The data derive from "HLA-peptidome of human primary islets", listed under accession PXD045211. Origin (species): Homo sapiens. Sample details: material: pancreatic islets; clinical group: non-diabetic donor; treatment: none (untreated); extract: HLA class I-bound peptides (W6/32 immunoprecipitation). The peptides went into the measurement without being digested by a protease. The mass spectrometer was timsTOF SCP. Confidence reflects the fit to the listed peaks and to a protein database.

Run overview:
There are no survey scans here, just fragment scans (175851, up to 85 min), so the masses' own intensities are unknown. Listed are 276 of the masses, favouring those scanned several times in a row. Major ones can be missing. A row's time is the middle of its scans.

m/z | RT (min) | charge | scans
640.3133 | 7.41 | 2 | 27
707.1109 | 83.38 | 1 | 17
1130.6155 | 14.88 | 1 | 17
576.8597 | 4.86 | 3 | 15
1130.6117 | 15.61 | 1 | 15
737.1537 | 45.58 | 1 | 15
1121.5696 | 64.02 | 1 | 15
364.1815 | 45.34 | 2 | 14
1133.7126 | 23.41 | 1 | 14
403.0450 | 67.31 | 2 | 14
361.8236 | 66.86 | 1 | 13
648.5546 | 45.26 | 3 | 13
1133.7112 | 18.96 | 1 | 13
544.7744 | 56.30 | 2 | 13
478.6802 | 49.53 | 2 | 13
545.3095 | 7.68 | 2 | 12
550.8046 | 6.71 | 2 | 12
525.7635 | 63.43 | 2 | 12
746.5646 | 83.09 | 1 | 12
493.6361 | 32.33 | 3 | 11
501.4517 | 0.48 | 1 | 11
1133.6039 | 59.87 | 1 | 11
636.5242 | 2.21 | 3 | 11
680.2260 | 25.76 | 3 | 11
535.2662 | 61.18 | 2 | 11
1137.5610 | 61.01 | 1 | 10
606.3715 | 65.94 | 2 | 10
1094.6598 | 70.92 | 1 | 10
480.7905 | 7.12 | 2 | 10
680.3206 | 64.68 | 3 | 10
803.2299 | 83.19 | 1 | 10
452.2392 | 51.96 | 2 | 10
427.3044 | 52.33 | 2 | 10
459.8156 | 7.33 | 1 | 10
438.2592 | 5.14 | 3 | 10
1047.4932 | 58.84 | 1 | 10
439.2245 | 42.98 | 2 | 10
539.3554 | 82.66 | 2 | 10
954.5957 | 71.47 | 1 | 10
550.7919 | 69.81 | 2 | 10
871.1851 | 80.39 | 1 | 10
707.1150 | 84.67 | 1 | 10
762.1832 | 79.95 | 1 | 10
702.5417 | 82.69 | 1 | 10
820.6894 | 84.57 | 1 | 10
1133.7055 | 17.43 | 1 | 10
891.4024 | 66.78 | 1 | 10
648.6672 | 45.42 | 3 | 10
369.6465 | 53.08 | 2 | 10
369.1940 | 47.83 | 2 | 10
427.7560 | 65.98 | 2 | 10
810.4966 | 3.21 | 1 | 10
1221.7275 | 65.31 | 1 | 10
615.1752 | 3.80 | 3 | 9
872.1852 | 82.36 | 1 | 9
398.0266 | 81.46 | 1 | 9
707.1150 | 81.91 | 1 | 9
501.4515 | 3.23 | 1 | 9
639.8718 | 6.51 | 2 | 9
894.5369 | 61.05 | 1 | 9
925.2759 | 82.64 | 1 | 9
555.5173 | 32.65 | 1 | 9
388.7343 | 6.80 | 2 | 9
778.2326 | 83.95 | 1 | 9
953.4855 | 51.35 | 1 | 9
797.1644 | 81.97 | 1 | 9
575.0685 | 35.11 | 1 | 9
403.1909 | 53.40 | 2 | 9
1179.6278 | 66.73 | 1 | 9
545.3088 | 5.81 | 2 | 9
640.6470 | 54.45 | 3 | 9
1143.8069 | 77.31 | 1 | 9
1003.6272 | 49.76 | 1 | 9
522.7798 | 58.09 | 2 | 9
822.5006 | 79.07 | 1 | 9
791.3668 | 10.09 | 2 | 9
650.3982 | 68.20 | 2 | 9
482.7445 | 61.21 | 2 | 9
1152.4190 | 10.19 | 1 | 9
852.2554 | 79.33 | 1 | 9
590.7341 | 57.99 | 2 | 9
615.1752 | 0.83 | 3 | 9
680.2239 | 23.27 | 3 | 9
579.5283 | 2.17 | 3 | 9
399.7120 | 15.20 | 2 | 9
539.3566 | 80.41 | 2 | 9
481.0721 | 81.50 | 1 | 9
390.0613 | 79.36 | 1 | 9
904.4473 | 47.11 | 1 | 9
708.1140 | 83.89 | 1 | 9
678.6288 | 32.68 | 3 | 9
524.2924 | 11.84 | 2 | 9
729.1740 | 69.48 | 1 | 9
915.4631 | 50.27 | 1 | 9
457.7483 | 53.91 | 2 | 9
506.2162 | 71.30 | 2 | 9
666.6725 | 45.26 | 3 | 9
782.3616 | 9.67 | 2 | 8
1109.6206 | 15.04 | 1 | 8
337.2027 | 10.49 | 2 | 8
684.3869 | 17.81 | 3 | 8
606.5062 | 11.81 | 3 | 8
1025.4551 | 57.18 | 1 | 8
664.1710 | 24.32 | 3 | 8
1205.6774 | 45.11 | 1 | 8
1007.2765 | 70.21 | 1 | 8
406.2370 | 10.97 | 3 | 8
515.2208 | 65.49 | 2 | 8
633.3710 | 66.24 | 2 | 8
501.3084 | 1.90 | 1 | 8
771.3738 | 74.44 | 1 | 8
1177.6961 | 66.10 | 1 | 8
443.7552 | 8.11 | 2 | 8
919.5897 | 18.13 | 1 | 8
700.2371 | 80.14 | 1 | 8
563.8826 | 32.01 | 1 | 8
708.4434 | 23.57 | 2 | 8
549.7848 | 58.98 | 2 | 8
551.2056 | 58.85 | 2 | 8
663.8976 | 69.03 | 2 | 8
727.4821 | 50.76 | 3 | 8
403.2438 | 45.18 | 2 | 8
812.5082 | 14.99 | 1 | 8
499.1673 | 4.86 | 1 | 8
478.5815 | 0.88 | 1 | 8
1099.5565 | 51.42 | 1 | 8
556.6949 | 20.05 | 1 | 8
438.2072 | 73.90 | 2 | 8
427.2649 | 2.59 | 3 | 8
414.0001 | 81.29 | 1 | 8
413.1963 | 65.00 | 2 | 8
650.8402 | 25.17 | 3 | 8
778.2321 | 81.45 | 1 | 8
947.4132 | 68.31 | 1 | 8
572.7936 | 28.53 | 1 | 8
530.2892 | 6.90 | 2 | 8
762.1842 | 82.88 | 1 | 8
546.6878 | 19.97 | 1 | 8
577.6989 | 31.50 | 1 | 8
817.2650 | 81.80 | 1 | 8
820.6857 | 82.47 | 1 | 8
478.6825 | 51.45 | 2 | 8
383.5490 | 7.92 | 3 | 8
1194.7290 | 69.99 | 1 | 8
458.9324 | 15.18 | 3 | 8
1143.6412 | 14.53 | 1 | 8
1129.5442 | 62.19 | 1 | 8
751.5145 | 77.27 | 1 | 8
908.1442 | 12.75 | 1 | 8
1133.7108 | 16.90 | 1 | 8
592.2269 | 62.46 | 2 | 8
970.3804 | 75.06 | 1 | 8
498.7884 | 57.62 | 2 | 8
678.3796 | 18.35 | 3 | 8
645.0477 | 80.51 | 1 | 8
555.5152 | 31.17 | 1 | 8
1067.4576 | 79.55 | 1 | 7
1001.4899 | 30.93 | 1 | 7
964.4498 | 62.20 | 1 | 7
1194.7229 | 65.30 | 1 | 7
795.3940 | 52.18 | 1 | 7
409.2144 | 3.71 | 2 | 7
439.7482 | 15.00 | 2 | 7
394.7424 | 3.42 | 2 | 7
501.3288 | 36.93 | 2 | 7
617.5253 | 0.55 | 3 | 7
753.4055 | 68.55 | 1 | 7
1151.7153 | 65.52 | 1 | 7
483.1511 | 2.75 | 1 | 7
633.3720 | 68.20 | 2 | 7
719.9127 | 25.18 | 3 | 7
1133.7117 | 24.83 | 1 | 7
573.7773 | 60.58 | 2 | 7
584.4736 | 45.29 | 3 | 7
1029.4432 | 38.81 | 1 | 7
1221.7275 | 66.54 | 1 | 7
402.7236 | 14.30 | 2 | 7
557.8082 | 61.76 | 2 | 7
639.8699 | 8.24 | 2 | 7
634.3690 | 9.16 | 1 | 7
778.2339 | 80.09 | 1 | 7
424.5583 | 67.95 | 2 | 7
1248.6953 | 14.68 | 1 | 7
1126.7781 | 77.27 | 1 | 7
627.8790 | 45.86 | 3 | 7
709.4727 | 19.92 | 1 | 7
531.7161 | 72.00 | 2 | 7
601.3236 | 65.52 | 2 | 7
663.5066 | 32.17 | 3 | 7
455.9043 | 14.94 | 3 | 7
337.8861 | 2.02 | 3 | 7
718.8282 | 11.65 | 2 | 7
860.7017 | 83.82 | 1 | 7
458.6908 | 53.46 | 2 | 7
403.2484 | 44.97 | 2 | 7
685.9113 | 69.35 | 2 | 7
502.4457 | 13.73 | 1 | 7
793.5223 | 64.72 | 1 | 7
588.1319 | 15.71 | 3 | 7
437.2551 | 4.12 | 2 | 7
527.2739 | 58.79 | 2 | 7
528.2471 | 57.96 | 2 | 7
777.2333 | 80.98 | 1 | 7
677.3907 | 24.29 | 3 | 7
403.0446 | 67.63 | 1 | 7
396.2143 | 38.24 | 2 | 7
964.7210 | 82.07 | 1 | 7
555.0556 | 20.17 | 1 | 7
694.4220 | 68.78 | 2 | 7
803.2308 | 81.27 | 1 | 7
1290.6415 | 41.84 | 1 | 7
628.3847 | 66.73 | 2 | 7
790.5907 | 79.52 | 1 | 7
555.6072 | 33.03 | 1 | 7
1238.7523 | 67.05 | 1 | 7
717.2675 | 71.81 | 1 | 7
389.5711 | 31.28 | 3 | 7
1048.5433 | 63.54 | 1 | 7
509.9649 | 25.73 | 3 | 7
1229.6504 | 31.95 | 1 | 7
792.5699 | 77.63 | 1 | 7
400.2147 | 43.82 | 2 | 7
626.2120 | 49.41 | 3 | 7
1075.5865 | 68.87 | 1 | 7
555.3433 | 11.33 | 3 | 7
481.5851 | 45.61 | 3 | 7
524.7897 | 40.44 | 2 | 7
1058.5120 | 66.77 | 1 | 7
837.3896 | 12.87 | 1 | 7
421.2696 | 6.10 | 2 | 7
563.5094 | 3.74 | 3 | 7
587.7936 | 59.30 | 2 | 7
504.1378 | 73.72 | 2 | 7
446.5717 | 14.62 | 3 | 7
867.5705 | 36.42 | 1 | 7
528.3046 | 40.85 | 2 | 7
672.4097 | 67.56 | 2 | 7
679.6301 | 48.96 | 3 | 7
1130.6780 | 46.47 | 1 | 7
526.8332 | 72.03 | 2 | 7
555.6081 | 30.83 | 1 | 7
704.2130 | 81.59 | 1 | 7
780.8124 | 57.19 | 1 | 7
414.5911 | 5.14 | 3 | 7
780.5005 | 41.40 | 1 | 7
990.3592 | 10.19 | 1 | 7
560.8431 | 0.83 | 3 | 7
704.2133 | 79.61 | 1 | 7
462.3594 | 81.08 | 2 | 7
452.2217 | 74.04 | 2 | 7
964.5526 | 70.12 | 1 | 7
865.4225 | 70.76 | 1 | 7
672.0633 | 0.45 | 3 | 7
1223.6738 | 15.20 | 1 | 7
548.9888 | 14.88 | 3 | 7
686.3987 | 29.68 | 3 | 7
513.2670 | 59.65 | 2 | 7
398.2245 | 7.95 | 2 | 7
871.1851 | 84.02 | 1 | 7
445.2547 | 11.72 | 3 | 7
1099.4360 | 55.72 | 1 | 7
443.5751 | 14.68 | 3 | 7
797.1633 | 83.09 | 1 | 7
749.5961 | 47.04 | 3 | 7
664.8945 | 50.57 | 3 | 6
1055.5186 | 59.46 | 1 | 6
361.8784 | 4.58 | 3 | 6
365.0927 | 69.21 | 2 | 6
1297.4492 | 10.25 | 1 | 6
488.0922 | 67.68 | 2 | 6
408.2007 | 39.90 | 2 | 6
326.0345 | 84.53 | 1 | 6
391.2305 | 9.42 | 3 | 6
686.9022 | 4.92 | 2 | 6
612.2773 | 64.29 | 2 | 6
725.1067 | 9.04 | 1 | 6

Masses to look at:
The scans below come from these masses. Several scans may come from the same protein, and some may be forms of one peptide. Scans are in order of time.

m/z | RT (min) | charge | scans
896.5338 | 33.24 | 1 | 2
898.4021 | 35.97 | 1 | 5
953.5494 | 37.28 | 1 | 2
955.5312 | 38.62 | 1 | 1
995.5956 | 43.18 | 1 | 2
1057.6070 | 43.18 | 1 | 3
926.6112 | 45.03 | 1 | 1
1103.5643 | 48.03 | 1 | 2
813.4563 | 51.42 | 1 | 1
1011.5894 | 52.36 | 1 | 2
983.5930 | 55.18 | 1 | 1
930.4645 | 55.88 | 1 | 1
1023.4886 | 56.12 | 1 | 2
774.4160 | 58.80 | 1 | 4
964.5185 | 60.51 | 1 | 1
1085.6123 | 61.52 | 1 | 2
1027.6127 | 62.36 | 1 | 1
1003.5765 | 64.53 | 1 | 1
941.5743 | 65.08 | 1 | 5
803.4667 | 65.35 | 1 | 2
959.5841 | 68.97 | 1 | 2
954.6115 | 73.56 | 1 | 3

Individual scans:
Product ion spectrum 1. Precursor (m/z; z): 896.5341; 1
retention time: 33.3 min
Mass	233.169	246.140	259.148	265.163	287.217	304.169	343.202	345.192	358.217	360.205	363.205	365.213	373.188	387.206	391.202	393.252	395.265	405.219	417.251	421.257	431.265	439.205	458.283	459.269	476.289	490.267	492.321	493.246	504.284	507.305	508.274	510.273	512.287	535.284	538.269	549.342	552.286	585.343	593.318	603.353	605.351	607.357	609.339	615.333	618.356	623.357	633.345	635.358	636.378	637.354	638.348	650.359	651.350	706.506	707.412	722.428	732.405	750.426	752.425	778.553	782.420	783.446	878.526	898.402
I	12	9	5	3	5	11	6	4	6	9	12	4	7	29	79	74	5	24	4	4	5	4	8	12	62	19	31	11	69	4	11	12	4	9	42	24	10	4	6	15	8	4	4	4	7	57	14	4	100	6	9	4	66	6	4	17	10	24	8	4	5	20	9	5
Candidate sequences:
* IFSGVFVK 99%
From: Ribosomal protein uL30-like (RPL7L1, Q6DKI1)
Fragment ions: {"636.378": "y6", "391.202": "internal-FSGV", "393.252": "y3", "504.284": "b5", "651.350": "b6", "476.289": "a5", "623.357": "a6", "492.321": "y4", "387.206": "b4-H2O", "549.342": "y5", "405.219": "b4", "750.426": "b7", "783.446": "y7", "722.428": "a7", "633.345": "b6-H2O", "233.169": "a2", "304.169": "internal-GVF", "732.405": "b7-H2O", "878.526": "precursor-H2O"}

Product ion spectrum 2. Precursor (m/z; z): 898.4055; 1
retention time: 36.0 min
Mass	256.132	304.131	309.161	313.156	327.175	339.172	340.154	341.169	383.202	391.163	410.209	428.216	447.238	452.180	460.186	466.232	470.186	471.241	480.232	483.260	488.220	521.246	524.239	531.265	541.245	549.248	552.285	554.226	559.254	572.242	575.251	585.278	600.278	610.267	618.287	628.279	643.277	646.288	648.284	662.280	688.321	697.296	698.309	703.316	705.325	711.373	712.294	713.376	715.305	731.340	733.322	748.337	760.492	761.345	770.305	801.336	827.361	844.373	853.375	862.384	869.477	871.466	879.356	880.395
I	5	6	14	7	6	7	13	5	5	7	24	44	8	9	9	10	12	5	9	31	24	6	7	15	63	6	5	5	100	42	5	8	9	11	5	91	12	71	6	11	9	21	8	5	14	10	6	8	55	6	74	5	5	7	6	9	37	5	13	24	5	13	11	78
Candidate sequences:
* APSATMSSF 99%
From: E3 ubiquitin-protein ligase RNF34 (RNF34, Q969K3)
Fragment ions: {"559.254": "b6", "628.279": "b7-H2O", "880.395": "precursor-H2O", "733.322": "b8", "646.288": "b7", "541.245": "b6-H2O", "715.305": "b8-H2O", "428.216": "b5", "572.242": "y5", "827.361": "y8", "410.209": "b5-H2O", "488.220": "internal-PSATM", "531.265": "a6", "705.325": "a8", "309.161": "b4-H2O", "340.154": "y3", "643.277": "y6", "391.163": "internal-SATM", "327.175": "b4", "712.294": "y7-H2O", "304.131": "internal-ATM", "554.226": "y5-H2O", "618.287": "a7", "256.132": "b3", "575.251": "internal-PSATMS"}

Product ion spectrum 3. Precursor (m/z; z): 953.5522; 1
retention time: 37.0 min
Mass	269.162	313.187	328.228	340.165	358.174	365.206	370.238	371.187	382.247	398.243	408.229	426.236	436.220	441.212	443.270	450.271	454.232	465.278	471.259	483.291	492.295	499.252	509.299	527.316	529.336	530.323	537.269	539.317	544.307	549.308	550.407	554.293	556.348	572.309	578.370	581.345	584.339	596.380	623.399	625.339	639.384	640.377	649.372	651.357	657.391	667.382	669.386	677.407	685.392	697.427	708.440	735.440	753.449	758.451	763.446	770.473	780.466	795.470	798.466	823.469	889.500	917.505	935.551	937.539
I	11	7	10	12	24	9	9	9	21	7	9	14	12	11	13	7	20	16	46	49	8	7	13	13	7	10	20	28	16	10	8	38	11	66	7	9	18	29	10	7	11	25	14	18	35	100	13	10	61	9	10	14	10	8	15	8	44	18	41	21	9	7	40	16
Candidate sequences:
* DKNITLLH 80%
* GTAQLTLLH 5%
The fragments do not clearly separate these candidates.
Fragment ions for the leading candidate: {"667.382": "b6-H2O", "572.309": "b5", "685.392": "b6", "483.291": "y4", "471.259": "b4", "780.466": "b7-H2O", "554.293": "b5-H2O", "657.391": "a6", "596.380": "y5", "358.174": "b3", "382.247": "y3", "454.232": "b4-NH3", "465.278": "y4-H2O", "544.307": "a5", "443.270": "a4", "269.162": "y2", "328.228": "internal-ITL", "578.370": "y5-H2O"}

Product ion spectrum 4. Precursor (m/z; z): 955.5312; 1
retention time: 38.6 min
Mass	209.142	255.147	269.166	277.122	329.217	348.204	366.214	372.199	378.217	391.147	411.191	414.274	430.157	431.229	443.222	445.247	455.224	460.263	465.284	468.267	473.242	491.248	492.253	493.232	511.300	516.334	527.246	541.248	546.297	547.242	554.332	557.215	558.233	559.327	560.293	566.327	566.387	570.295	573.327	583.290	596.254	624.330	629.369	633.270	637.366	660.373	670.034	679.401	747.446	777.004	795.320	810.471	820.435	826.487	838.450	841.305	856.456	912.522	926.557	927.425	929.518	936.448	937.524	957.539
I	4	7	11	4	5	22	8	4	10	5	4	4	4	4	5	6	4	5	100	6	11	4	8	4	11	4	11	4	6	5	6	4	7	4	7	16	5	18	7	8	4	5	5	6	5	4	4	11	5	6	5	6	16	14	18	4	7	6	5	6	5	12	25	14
Candidate sequences:
* EFLTPLHV 99%
From: Poly [ADP-ribose] polymerase tankyrase-2 (TNKS2, Q9H2K2)
Fragment ions: {"465.284": "y4", "937.524": "precursor-H2O", "348.204": "internal-PLH", "570.295": "b5-H2O", "838.450": "b7", "820.435": "b7-H2O", "566.327": "y5", "826.487": "y7", "473.242": "b4-H2O", "679.401": "y6", "255.147": "y2", "491.248": "b4", "277.122": "b2"}

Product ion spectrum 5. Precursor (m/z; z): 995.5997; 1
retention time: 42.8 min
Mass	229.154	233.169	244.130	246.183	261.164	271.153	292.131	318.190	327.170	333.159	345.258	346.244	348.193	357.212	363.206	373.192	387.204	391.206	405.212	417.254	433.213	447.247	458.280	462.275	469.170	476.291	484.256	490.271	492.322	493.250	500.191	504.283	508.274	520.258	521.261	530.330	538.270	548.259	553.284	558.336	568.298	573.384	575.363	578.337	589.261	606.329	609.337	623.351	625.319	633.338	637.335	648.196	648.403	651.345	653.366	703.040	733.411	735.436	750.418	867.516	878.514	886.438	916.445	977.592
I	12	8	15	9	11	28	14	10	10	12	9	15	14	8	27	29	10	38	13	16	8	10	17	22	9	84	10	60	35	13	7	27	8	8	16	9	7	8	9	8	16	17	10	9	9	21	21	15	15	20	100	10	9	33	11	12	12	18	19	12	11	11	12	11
Against scan 1, the neutral mass is about 99.07 Da heavier. Recurring here: scan 1's b4, b5, b6 and b7. Shifted by that mass: that scan's y3 to 492.322 (y4 here), y5 to 648.403 (y6 here), y6 to 735.436 (y7 here).
Candidate sequences:
* IFSGVFVKV 99%
From: Ribosomal protein uL30-like (RPL7L1, Q6DKI1)
Fragment ions: {"476.291": "a5", "492.322": "y4", "651.345": "b6", "504.283": "b5", "633.338": "b6-H2O", "750.418": "b7", "735.436": "y7", "244.130": "internal-SGV", "623.351": "a6", "292.131": "internal-FSG", "348.193": "b3", "405.212": "b4", "261.164": "b2", "977.592": "precursor-H2O", "878.514": "b8", "387.204": "b4-H2O", "345.258": "y3", "648.403": "y6", "246.183": "y2", "233.169": "a2"}

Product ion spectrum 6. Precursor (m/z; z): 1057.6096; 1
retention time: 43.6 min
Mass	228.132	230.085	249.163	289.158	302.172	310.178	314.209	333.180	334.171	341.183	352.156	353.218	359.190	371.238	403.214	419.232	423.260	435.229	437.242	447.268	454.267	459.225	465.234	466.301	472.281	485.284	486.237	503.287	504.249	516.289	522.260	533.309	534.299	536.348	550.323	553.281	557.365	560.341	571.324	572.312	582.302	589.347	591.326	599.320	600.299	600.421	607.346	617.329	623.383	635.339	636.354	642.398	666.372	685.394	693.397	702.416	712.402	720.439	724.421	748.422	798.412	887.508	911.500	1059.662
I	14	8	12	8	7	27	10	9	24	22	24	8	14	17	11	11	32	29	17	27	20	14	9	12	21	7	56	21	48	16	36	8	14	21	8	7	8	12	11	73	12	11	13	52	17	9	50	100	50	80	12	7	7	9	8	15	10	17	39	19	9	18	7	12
Candidate sequences:
* GLYTSLIYK 99%
From: Pleckstrin homology domain-containing family H member 2 (PLEKHH2, Q8IVE3)
Fragment ions: {"617.329": "b6-H2O", "635.339": "b6", "607.346": "a6", "623.383": "y5", "504.249": "b5-H2O", "724.421": "y6", "522.260": "b5", "423.260": "y3", "435.229": "b4", "310.178": "y2", "334.171": "b3", "352.156": "internal-YTS", "536.348": "y4", "748.422": "b7", "887.508": "y7", "720.439": "a7", "314.209": "internal-SLI", "465.234": "internal-LYTS", "302.172": "internal-TSL", "911.500": "b8"}

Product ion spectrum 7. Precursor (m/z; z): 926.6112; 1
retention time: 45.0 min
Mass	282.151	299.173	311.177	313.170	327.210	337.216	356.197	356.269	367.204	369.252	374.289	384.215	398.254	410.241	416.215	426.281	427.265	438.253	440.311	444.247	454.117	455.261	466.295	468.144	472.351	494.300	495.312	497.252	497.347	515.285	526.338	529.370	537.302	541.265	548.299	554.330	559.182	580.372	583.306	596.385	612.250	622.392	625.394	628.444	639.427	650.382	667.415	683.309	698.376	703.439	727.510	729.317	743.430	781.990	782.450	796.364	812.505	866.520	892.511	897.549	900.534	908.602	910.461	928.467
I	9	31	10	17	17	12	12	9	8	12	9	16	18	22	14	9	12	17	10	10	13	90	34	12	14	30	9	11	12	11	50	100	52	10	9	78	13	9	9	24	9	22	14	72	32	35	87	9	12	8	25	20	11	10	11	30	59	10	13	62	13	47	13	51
Candidate sequences:
* AQVVGVLKI 99%
From: F-actin-capping protein subunit alpha-1 (CAPZA1, P52907)
Fragment ions: {"529.370": "y5", "455.261": "b5", "667.415": "b7", "554.330": "b6", "628.444": "y6", "537.302": "b6-NH3", "526.338": "a6", "908.602": "precursor-H2O", "650.382": "b7-NH3", "639.427": "a7", "299.173": "b3", "727.510": "y7", "472.351": "y4", "427.265": "a5", "369.252": "internal-VGVL"}

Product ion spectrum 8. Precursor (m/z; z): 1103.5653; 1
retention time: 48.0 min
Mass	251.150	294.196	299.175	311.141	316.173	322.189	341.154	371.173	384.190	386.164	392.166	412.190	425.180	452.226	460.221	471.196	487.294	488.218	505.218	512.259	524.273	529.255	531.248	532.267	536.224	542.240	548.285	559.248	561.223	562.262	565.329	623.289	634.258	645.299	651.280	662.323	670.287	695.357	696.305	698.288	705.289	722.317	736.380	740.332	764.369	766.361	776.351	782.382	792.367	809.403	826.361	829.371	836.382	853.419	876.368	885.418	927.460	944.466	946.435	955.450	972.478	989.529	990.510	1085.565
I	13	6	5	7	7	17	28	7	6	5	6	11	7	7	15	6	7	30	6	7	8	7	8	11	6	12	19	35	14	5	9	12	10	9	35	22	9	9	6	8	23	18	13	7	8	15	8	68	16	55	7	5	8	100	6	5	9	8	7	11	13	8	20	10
Candidate sequences:
* HLAPENFYI 98%
From: Beta-hexosaminidase subunit beta (HEXB, P07686)
Fragment ions: {"853.419": "y7", "782.382": "y6", "809.403": "b7", "651.280": "internal-PENFY", "488.218": "internal-PENF", "341.154": "internal-PEN", "662.323": "b6", "548.285": "b5", "322.189": "b3", "792.367": "b7-NH3", "251.150": "b2", "972.478": "b8", "955.450": "b8-NH3", "412.190": "internal-APEN", "1085.565": "precursor-H2O", "645.299": "b6-NH3", "944.466": "a8", "764.369": "y6-H2O", "836.382": "y7-NH3", "425.180": "internal-NFY", "311.141": "internal-FY", "294.196": "a3"}

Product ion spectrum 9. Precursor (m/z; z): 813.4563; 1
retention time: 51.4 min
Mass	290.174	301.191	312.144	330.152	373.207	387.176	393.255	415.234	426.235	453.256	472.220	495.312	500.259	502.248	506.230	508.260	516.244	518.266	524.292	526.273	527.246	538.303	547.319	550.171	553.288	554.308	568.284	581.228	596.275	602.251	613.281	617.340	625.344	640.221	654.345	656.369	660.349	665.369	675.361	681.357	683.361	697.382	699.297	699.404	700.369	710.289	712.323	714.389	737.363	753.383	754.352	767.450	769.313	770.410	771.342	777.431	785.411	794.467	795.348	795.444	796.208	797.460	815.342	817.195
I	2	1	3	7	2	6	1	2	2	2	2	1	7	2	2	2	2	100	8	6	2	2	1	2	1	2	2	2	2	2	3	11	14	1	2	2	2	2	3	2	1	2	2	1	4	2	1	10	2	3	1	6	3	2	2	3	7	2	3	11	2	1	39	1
Candidate sequences:
* VPVPMTGL 99%
From: UDP-glucuronosyltransferase 2A3 (UGT2A3, Q6UWM9)
Fragment ions: {"518.266": "y5", "625.344": "b6", "795.444": "precursor-H2O", "617.340": "y6", "714.389": "y7", "524.292": "b5", "330.152": "internal-PMT", "500.259": "y5-H2O", "387.176": "internal-PMTG", "526.273": "internal-PVPMT", "312.144": "internal-PMT-H2O", "290.174": "y3", "393.255": "b4"}

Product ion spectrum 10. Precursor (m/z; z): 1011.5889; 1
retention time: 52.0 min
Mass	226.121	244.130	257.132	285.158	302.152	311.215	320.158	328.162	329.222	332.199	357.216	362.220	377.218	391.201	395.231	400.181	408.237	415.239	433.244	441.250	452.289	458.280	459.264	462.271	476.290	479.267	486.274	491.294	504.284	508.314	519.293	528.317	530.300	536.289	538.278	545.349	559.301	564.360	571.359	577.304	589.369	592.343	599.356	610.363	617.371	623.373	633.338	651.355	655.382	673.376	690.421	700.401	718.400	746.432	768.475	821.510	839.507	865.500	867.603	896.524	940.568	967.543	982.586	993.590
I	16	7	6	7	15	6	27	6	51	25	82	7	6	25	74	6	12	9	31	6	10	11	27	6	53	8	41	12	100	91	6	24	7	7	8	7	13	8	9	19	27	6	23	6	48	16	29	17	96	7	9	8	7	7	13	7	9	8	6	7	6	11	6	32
Candidate sequences:
* ATAIFLFTK 99%
From: UDP-glucuronosyltransferase 2A3 (UGT2A3, Q6UWM9)
Fragment ions: {"504.284": "b5", "655.382": "y5", "508.314": "y4", "357.216": "b4", "395.231": "y3", "476.290": "a5", "329.222": "a4", "617.371": "b6", "486.274": "b5-H2O", "993.590": "precursor-H2O", "433.244": "internal-TAIF", "589.369": "a6", "332.199": "internal-AIF", "599.356": "b6-H2O", "768.475": "y6", "491.294": "y4-NH3", "408.237": "internal-FLF", "839.507": "y7", "865.500": "b8", "244.130": "b3", "746.432": "b7-H2O", "821.510": "y7-H2O", "940.568": "y8", "377.218": "y3-H2O"}

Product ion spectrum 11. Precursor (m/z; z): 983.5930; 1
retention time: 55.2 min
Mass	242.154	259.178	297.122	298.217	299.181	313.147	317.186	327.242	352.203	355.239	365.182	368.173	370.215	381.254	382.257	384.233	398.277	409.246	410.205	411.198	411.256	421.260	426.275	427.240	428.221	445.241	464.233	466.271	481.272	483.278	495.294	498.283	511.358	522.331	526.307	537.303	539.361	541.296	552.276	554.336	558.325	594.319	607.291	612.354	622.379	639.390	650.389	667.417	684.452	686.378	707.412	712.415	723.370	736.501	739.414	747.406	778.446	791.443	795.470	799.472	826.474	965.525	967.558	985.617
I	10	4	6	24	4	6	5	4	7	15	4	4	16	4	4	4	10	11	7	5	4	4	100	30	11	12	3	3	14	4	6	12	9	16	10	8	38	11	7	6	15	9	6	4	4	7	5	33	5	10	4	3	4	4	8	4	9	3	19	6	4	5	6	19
Candidate sequences:
* ALLQIQQGL 99%
From: Ubiquilin-1 (UBQLN1, Q9UMX0) (or a close relative)
Fragment ions: {"426.275": "b4", "539.361": "b5", "667.417": "b6", "298.217": "b3", "795.470": "b7", "370.215": "internal-QIQ", "522.331": "b5-NH3", "355.239": "internal-LLQ", "558.325": "y5", "445.241": "y4", "541.296": "y5-NH3", "428.221": "y4-NH3", "409.246": "b4-NH3", "398.277": "a4", "686.378": "y6", "242.154": "internal-LQ", "511.358": "a5", "778.446": "b7-NH3", "799.472": "y7", "317.186": "y3", "650.389": "b6-NH3"}

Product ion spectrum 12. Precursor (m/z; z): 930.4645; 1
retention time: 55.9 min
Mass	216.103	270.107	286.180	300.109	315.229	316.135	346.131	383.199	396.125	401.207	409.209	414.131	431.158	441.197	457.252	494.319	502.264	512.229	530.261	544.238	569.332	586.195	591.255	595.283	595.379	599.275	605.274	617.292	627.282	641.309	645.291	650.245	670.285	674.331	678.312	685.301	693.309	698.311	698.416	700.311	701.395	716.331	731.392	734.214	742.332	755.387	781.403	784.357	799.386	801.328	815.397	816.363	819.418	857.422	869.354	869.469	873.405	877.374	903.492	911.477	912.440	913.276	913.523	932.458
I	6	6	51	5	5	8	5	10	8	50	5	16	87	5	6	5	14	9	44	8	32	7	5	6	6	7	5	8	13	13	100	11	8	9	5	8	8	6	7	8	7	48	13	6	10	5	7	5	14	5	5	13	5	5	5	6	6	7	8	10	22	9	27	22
Candidate sequences:
* TLWEDPGI 90%
From: Guanine nucleotide-binding protein subunit alpha-11 (GNA11, P29992)
Fragment ions: {"645.291": "b5", "431.158": "internal-WED", "286.180": "y3", "401.207": "b3", "716.331": "y6", "530.261": "b4", "912.440": "precursor-H2O", "502.264": "a4", "799.386": "b7", "627.282": "b5-H2O", "383.199": "y4-H2O", "742.332": "b6", "512.229": "y5-H2O", "544.238": "internal-LWED", "617.292": "a5", "316.135": "internal-WE", "698.311": "y6-H2O", "270.107": "internal-DPG"}

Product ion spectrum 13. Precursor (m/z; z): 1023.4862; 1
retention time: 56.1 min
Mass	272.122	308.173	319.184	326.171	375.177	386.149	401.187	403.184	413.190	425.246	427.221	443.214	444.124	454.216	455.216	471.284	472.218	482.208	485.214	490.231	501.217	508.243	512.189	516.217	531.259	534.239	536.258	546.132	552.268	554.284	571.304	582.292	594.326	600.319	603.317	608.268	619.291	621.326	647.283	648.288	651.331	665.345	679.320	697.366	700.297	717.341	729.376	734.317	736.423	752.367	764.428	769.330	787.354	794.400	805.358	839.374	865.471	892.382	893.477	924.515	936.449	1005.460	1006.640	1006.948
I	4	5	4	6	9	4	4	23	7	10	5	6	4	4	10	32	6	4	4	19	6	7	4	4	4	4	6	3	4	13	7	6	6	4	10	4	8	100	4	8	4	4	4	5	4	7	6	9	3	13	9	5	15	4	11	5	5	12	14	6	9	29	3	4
Candidate sequences:
* SPSMPFSASL 99%
From: Zinc finger CCCH domain-containing protein 7A (ZC3H7A, Q8IWR0)
Fragment ions: {"621.326": "y6", "1005.460": "precursor-H2O", "490.231": "internal-PFSAS", "787.354": "b8-H2O", "752.367": "y7", "892.382": "b9", "805.358": "b8", "603.317": "y6-H2O", "734.317": "b7", "936.449": "y9", "619.291": "a6", "413.190": "internal-PSMP", "839.374": "y8", "482.208": "b5-H2O", "272.122": "b3", "647.283": "b6"}

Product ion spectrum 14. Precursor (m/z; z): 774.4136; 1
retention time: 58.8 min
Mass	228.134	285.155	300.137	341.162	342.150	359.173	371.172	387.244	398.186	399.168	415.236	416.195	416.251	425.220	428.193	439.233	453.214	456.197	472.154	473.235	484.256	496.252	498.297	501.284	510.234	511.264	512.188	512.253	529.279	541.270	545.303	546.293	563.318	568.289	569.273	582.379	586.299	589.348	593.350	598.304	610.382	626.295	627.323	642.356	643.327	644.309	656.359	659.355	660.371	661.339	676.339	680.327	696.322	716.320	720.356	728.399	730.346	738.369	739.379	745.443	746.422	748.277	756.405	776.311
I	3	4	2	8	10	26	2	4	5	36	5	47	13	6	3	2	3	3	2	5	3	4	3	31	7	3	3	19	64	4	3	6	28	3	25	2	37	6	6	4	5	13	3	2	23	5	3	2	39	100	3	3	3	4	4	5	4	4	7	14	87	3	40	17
Candidate sequences:
* NPFGLGGL 99%
From: Ubiquilin-1 (UBQLN1, Q9UMX0)
Fragment ions: {"529.279": "b5", "416.195": "b4", "756.405": "precursor-H2O", "660.371": "y7", "586.299": "b6", "399.168": "b4-NH3", "501.284": "a5", "563.318": "y6", "359.173": "b3", "569.273": "b6-NH3", "643.327": "b7", "512.253": "b5-NH3", "626.295": "b7-NH3", "416.251": "y5", "398.186": "b4-H2O", "415.236": "internal-PFGL", "285.155": "internal-GLGG", "511.264": "b5-H2O", "568.289": "b6-H2O", "228.134": "y3-H2O"}

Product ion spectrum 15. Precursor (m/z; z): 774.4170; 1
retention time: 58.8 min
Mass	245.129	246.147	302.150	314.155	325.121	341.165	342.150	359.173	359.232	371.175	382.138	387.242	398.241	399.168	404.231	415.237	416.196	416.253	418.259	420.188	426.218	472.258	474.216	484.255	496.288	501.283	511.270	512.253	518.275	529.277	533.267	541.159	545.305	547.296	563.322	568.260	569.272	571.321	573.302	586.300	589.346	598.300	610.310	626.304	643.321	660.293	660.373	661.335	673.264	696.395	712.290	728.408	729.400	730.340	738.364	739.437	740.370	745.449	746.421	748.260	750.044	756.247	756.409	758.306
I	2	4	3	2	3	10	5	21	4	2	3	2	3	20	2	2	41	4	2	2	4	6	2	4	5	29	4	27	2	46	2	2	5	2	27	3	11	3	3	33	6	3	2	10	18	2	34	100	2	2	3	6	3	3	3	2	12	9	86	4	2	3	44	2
Same precursor as scan 14 and at about the same time. Recurring here: scan 14's b3, b4, b5, b6, b7, y5, y6 and y7.
Candidate sequences:
* NPFGLGGL 99%
From: Ubiquilin-1 (UBQLN1, Q9UMX0)
Fragment ions: {"529.277": "b5", "756.409": "precursor-H2O", "416.196": "b4", "660.373": "y7", "586.300": "b6", "501.283": "a5", "563.322": "y6", "512.253": "b5-NH3", "359.173": "b3", "399.168": "b4-NH3", "643.321": "b7", "569.272": "b6-NH3", "626.304": "b7-NH3", "472.258": "internal-PFGLG", "511.270": "b5-H2O", "416.253": "y5", "359.232": "y4", "246.147": "y3", "302.150": "internal-PFG", "415.237": "internal-PFGL", "245.129": "internal-PF"}

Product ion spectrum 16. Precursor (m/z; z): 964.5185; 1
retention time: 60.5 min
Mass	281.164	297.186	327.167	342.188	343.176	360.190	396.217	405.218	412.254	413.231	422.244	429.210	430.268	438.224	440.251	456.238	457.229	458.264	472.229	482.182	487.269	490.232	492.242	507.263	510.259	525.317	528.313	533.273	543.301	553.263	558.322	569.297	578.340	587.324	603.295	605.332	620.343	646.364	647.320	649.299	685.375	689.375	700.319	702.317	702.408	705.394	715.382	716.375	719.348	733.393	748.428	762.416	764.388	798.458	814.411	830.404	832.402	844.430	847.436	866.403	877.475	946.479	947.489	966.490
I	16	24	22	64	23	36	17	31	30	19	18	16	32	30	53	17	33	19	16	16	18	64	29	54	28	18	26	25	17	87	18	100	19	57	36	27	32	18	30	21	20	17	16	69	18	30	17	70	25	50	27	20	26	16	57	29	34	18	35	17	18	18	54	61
Candidate sequences:
* SLGSLFQNV 99%
From: UDP-glucuronosyltransferase 2A3 (UGT2A3, Q6UWM9)
Fragment ions: {"490.232": "y4-NH3", "587.324": "b6-H2O", "947.489": "precursor-NH3", "507.263": "y4", "440.251": "b5-H2O", "733.393": "b7", "360.190": "y3", "847.436": "b8", "430.268": "a5", "620.343": "y5", "405.218": "internal-GSLF", "705.394": "a7", "830.404": "b8-NH3", "605.332": "b6", "327.167": "b4-H2O", "458.264": "b5", "877.475": "y8", "715.382": "b7-H2O"}

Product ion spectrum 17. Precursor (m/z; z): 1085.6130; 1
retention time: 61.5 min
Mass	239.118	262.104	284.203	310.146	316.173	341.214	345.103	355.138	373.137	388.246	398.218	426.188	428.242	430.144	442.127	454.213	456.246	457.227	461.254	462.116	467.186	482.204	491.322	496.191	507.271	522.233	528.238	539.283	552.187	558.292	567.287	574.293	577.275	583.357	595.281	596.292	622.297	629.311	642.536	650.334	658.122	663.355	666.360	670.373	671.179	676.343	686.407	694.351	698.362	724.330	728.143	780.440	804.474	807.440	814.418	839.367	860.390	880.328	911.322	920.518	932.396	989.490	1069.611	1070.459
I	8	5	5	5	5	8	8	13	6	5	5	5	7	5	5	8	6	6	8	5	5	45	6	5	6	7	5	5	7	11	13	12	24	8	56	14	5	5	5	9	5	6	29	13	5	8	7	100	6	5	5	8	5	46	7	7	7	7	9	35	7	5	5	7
Candidate sequences:
* HTDQLVLIF 99%
From: Ubiquilin-1 (UBQLN1, Q9UMX0)
Fragment ions: {"694.351": "b6", "595.281": "b5", "807.440": "b7", "482.204": "b4", "920.518": "b8", "666.360": "a6", "577.275": "b5-H2O", "596.292": "b5 isotope", "567.287": "a5", "239.118": "b2", "341.214": "internal-QLV", "676.343": "b6-H2O", "456.246": "internal-DQLV", "491.322": "y4"}

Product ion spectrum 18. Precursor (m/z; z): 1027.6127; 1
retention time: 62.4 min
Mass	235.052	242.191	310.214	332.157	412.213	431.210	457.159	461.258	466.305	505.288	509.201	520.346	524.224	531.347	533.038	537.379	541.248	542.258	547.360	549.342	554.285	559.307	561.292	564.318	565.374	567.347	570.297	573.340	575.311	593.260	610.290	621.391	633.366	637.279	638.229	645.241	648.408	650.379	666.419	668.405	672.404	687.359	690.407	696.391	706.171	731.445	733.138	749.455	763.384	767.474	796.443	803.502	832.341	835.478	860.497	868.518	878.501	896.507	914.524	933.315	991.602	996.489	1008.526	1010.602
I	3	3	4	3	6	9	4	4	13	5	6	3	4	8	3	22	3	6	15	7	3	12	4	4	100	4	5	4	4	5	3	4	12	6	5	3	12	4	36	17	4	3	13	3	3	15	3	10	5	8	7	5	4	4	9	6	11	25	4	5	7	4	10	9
Candidate sequences:
* (-17.03)-QILKVTTEL 99%
From: Focadhesin (FOCAD, Q5VW36)
Fragment ions: {"565.374": "b5", "666.419": "b6", "896.507": "b8", "537.379": "a5", "547.360": "b5-H2O", "690.407": "y6", "466.305": "b4", "648.408": "b6-H2O", "878.501": "b8-H2O", "749.455": "b7-H2O", "431.210": "internal-VTTE", "1010.602": "precursor-NH3", "767.474": "b7", "868.518": "a8", "803.502": "y7", "672.404": "y6-H2O", "310.214": "a3", "242.191": "internal-LK"}

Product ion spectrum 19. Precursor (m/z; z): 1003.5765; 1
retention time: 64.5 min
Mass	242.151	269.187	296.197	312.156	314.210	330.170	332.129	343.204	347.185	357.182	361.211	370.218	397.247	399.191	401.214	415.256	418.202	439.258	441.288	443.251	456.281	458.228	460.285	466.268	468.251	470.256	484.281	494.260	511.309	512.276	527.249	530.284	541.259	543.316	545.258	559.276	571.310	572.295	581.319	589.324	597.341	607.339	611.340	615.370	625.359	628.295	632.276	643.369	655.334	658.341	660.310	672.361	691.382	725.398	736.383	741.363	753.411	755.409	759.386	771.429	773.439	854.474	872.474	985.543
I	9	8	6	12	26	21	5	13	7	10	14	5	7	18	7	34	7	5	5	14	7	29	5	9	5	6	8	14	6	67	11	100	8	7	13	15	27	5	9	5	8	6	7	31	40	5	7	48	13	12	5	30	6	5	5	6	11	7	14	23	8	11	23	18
Candidate sequences:
* SLITDLQTI 99%
From: C2 domain-containing protein 3 (C2CD3, Q4AC94)
Fragment ions: {"530.284": "b5", "512.276": "b5-H2O", "643.369": "b6", "625.359": "b6-H2O", "415.256": "b4", "615.370": "a6", "672.361": "y6-H2O", "458.228": "internal-TDLQ", "571.310": "y5-H2O", "314.210": "b3", "771.429": "b7", "872.474": "b8", "330.170": "internal-ITD", "443.251": "internal-LITD", "361.211": "y3", "343.204": "y3-H2O", "312.156": "internal-ITD-H2O", "753.411": "b7-H2O", "854.474": "b8-H2O", "357.182": "internal-DLQ", "242.151": "internal-LQ", "397.247": "b4-H2O", "456.281": "y4-H2O", "589.324": "y5", "572.295": "y5-NH3"}

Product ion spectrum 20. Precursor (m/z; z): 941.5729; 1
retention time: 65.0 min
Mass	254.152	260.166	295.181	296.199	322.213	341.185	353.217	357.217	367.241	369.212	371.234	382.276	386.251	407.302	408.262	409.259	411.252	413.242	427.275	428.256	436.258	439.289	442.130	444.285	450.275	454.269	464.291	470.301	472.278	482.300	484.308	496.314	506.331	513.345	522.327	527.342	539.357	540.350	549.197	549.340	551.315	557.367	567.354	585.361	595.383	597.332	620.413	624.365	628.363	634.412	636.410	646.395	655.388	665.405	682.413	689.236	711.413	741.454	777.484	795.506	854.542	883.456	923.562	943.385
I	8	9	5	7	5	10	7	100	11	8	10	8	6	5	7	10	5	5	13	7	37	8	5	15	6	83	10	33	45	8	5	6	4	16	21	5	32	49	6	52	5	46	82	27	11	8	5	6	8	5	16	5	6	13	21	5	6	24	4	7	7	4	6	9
Candidate sequences:
* SLLGTLPIGA 99%
From: Zinc finger CCCH domain-containing protein 7A (ZC3H7A, Q8IWR0)
Fragment ions: {"357.217": "y4", "454.269": "b5-H2O", "567.354": "b6-H2O", "557.367": "a6", "472.278": "b5", "470.301": "y5", "585.361": "b6", "741.454": "y8", "682.413": "b7", "444.285": "a5", "371.234": "b4", "260.166": "y3", "628.363": "y7", "369.212": "internal-GTLP", "795.506": "b8", "854.542": "y9", "923.562": "precursor-H2O", "777.484": "b8-H2O"}

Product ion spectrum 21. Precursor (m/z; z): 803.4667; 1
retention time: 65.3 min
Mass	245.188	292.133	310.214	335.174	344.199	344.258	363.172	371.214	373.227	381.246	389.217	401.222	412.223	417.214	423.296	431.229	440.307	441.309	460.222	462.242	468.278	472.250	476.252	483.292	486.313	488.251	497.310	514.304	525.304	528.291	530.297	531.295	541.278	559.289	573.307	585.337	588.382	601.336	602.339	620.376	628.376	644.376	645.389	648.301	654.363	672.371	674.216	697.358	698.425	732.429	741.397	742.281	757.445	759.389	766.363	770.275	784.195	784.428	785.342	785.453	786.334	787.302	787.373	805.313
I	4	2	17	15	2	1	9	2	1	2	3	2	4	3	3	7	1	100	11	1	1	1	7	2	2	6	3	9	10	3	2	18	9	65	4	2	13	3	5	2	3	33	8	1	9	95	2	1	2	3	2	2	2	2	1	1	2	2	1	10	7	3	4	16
Candidate sequences:
* ASGFPVIL 90%
* SQFPVIL 5%
The fragments do not clearly separate these candidates.
From: Beta-hexosaminidase subunit beta (HEXB, P07686)
Fragment ions for the leading candidate: {"441.309": "y4", "672.371": "b7", "559.289": "b6", "644.376": "a7", "531.295": "a6", "310.214": "internal-PVI", "335.174": "a4", "588.382": "y5", "460.222": "b5", "785.453": "precursor-H2O", "654.363": "b7-H2O", "541.278": "b6-H2O", "363.172": "b4", "645.389": "y6", "245.188": "y2", "732.429": "y7", "423.296": "y4-H2O", "401.222": "internal-GFPV", "292.133": "internal-SGF", "344.199": "internal-FPV", "344.258": "y3"}

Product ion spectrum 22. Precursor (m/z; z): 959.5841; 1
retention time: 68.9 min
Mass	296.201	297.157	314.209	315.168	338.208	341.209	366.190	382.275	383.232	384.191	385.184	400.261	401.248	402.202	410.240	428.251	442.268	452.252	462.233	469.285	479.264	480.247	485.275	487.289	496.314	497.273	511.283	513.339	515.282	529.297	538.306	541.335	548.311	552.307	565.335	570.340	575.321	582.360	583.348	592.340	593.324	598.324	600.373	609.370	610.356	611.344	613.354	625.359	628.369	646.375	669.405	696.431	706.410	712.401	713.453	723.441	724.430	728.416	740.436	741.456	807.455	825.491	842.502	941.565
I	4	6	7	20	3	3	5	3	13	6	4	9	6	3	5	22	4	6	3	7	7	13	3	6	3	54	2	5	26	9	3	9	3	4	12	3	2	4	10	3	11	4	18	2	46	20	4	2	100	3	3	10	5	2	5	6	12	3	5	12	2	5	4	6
Candidate sequences:
* SIISNLITV 98%
From: Exportin-4 (XPO4, Q9C0E2)
Fragment ions: {"628.369": "b6", "497.273": "b5-H2O", "610.356": "b6-H2O", "515.282": "b5", "428.251": "internal-IISN", "611.344": "b6-NH3", "315.168": "internal-ISN", "600.373": "a6", "383.232": "b4-H2O", "741.456": "b7", "724.430": "b7-NH3", "541.335": "y5-H2O", "314.209": "b3", "487.289": "a5", "941.565": "precursor-H2O", "297.157": "internal-ISN-H2O", "401.248": "b4", "723.441": "b7-H2O", "713.453": "a7", "442.268": "internal-NLIT", "842.502": "b8", "646.375": "y6"}

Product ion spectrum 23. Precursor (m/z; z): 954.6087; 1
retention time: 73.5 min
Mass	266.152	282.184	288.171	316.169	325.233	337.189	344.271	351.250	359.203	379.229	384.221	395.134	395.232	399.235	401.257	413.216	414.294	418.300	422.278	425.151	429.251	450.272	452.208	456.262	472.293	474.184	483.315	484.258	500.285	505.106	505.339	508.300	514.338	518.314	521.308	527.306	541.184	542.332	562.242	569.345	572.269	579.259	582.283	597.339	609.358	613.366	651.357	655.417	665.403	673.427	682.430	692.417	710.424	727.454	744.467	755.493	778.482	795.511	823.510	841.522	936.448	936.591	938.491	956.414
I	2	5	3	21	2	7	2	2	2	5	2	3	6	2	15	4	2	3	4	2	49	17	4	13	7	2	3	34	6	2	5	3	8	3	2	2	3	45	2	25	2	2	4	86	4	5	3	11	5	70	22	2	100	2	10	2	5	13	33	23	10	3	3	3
Candidate sequences:
* IPAPAFLLL 99%
From: Focadhesin (FOCAD, Q5VW36)
Fragment ions: {"710.424": "b7", "597.339": "b6", "673.427": "y6", "429.251": "internal-PAFL", "542.332": "internal-PAFLL", "484.258": "internal-PAPAF", "823.510": "b8", "569.345": "a6", "841.522": "y8", "682.430": "a7", "316.169": "internal-PAF", "450.272": "b5", "795.511": "a8", "744.467": "y7", "337.189": "internal-PAPA", "505.339": "y4", "282.184": "b3", "379.229": "b4", "422.278": "a5", "936.591": "precursor-H2O", "692.417": "b7-H2O", "266.152": "internal-PAP"}

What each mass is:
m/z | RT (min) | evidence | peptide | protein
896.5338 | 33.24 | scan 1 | IFSGVFVK | RPL7L1
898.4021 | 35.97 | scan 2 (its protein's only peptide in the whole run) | APSATMSSF | RNF34 (rests on one peptide)
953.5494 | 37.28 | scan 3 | DKNITLLH (uncertain) | -
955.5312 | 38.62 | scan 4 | EFLTPLHV | TNKS2
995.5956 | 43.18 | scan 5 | IFSGVFVKV | RPL7L1
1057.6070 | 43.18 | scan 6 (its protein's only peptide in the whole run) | GLYTSLIYK | PLEKHH2 (rests on one peptide)
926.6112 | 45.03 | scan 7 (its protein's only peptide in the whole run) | AQVVGVLKI | CAPZA1 (rests on one peptide)
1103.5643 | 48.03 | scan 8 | HLAPENFYI | HEXB
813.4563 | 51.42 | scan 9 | VPVPMTGL | UGT2A3
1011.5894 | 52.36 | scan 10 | ATAIFLFTK | UGT2A3
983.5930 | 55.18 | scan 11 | ALLQIQQGL | UBQLN1 (or a close relative)
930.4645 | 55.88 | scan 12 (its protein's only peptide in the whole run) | TLWEDPGI | GNA11 (rests on one peptide)
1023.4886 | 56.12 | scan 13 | SPSMPFSASL | ZC3H7A
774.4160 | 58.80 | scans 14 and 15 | NPFGLGGL | UBQLN1
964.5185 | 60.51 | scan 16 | SLGSLFQNV | UGT2A3
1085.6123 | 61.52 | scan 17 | HTDQLVLIF | UBQLN1
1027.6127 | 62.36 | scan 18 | (-17.03)-QILKVTTEL | FOCAD
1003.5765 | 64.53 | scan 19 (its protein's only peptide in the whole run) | SLITDLQTI | C2CD3 (rests on one peptide)
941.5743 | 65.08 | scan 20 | SLLGTLPIGA | ZC3H7A
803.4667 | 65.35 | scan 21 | ASGFPVIL | HEXB
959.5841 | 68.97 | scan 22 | SIISNLITV | XPO4
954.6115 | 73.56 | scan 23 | IPAPAFLLL | FOCAD

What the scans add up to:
- Scans 1 and 5: 2 peptides of Ribosomal protein uL30-like (RPL7L1, Q6DKI1). These scans cover residues 124-132 of its 255 residues.
- Scans 8 and 21: 2 peptides of Beta-hexosaminidase subunit beta (HEXB, P07686). These scans cover residues 71-79 and 438-445 of its 556 residues.
- Scans 9, 10 and 16: 3 peptides of UDP-glucuronosyltransferase 2A3 (UGT2A3, Q6UWM9). These scans cover residues 192-199, 306-314 and 500-508 of its 527 residues.
- Scans 11, 14, 15 and 17: 3 peptides of Ubiquilin-1 (UBQLN1, Q9UMX0). These scans cover residues 72-80, 145-152 and 462-470 of its 589 residues. 1 of the peptides could also come from a close relative.
- Scans 13 and 20: 2 peptides of Zinc finger CCCH domain-containing protein 7A (ZC3H7A, Q8IWR0). These scans cover residues 316-333 of its 971 residues.
- Scans 18 and 23: 2 peptides of Focadhesin (FOCAD, Q5VW36). These scans cover residues 448-456 and 470-478 of its 1801 residues.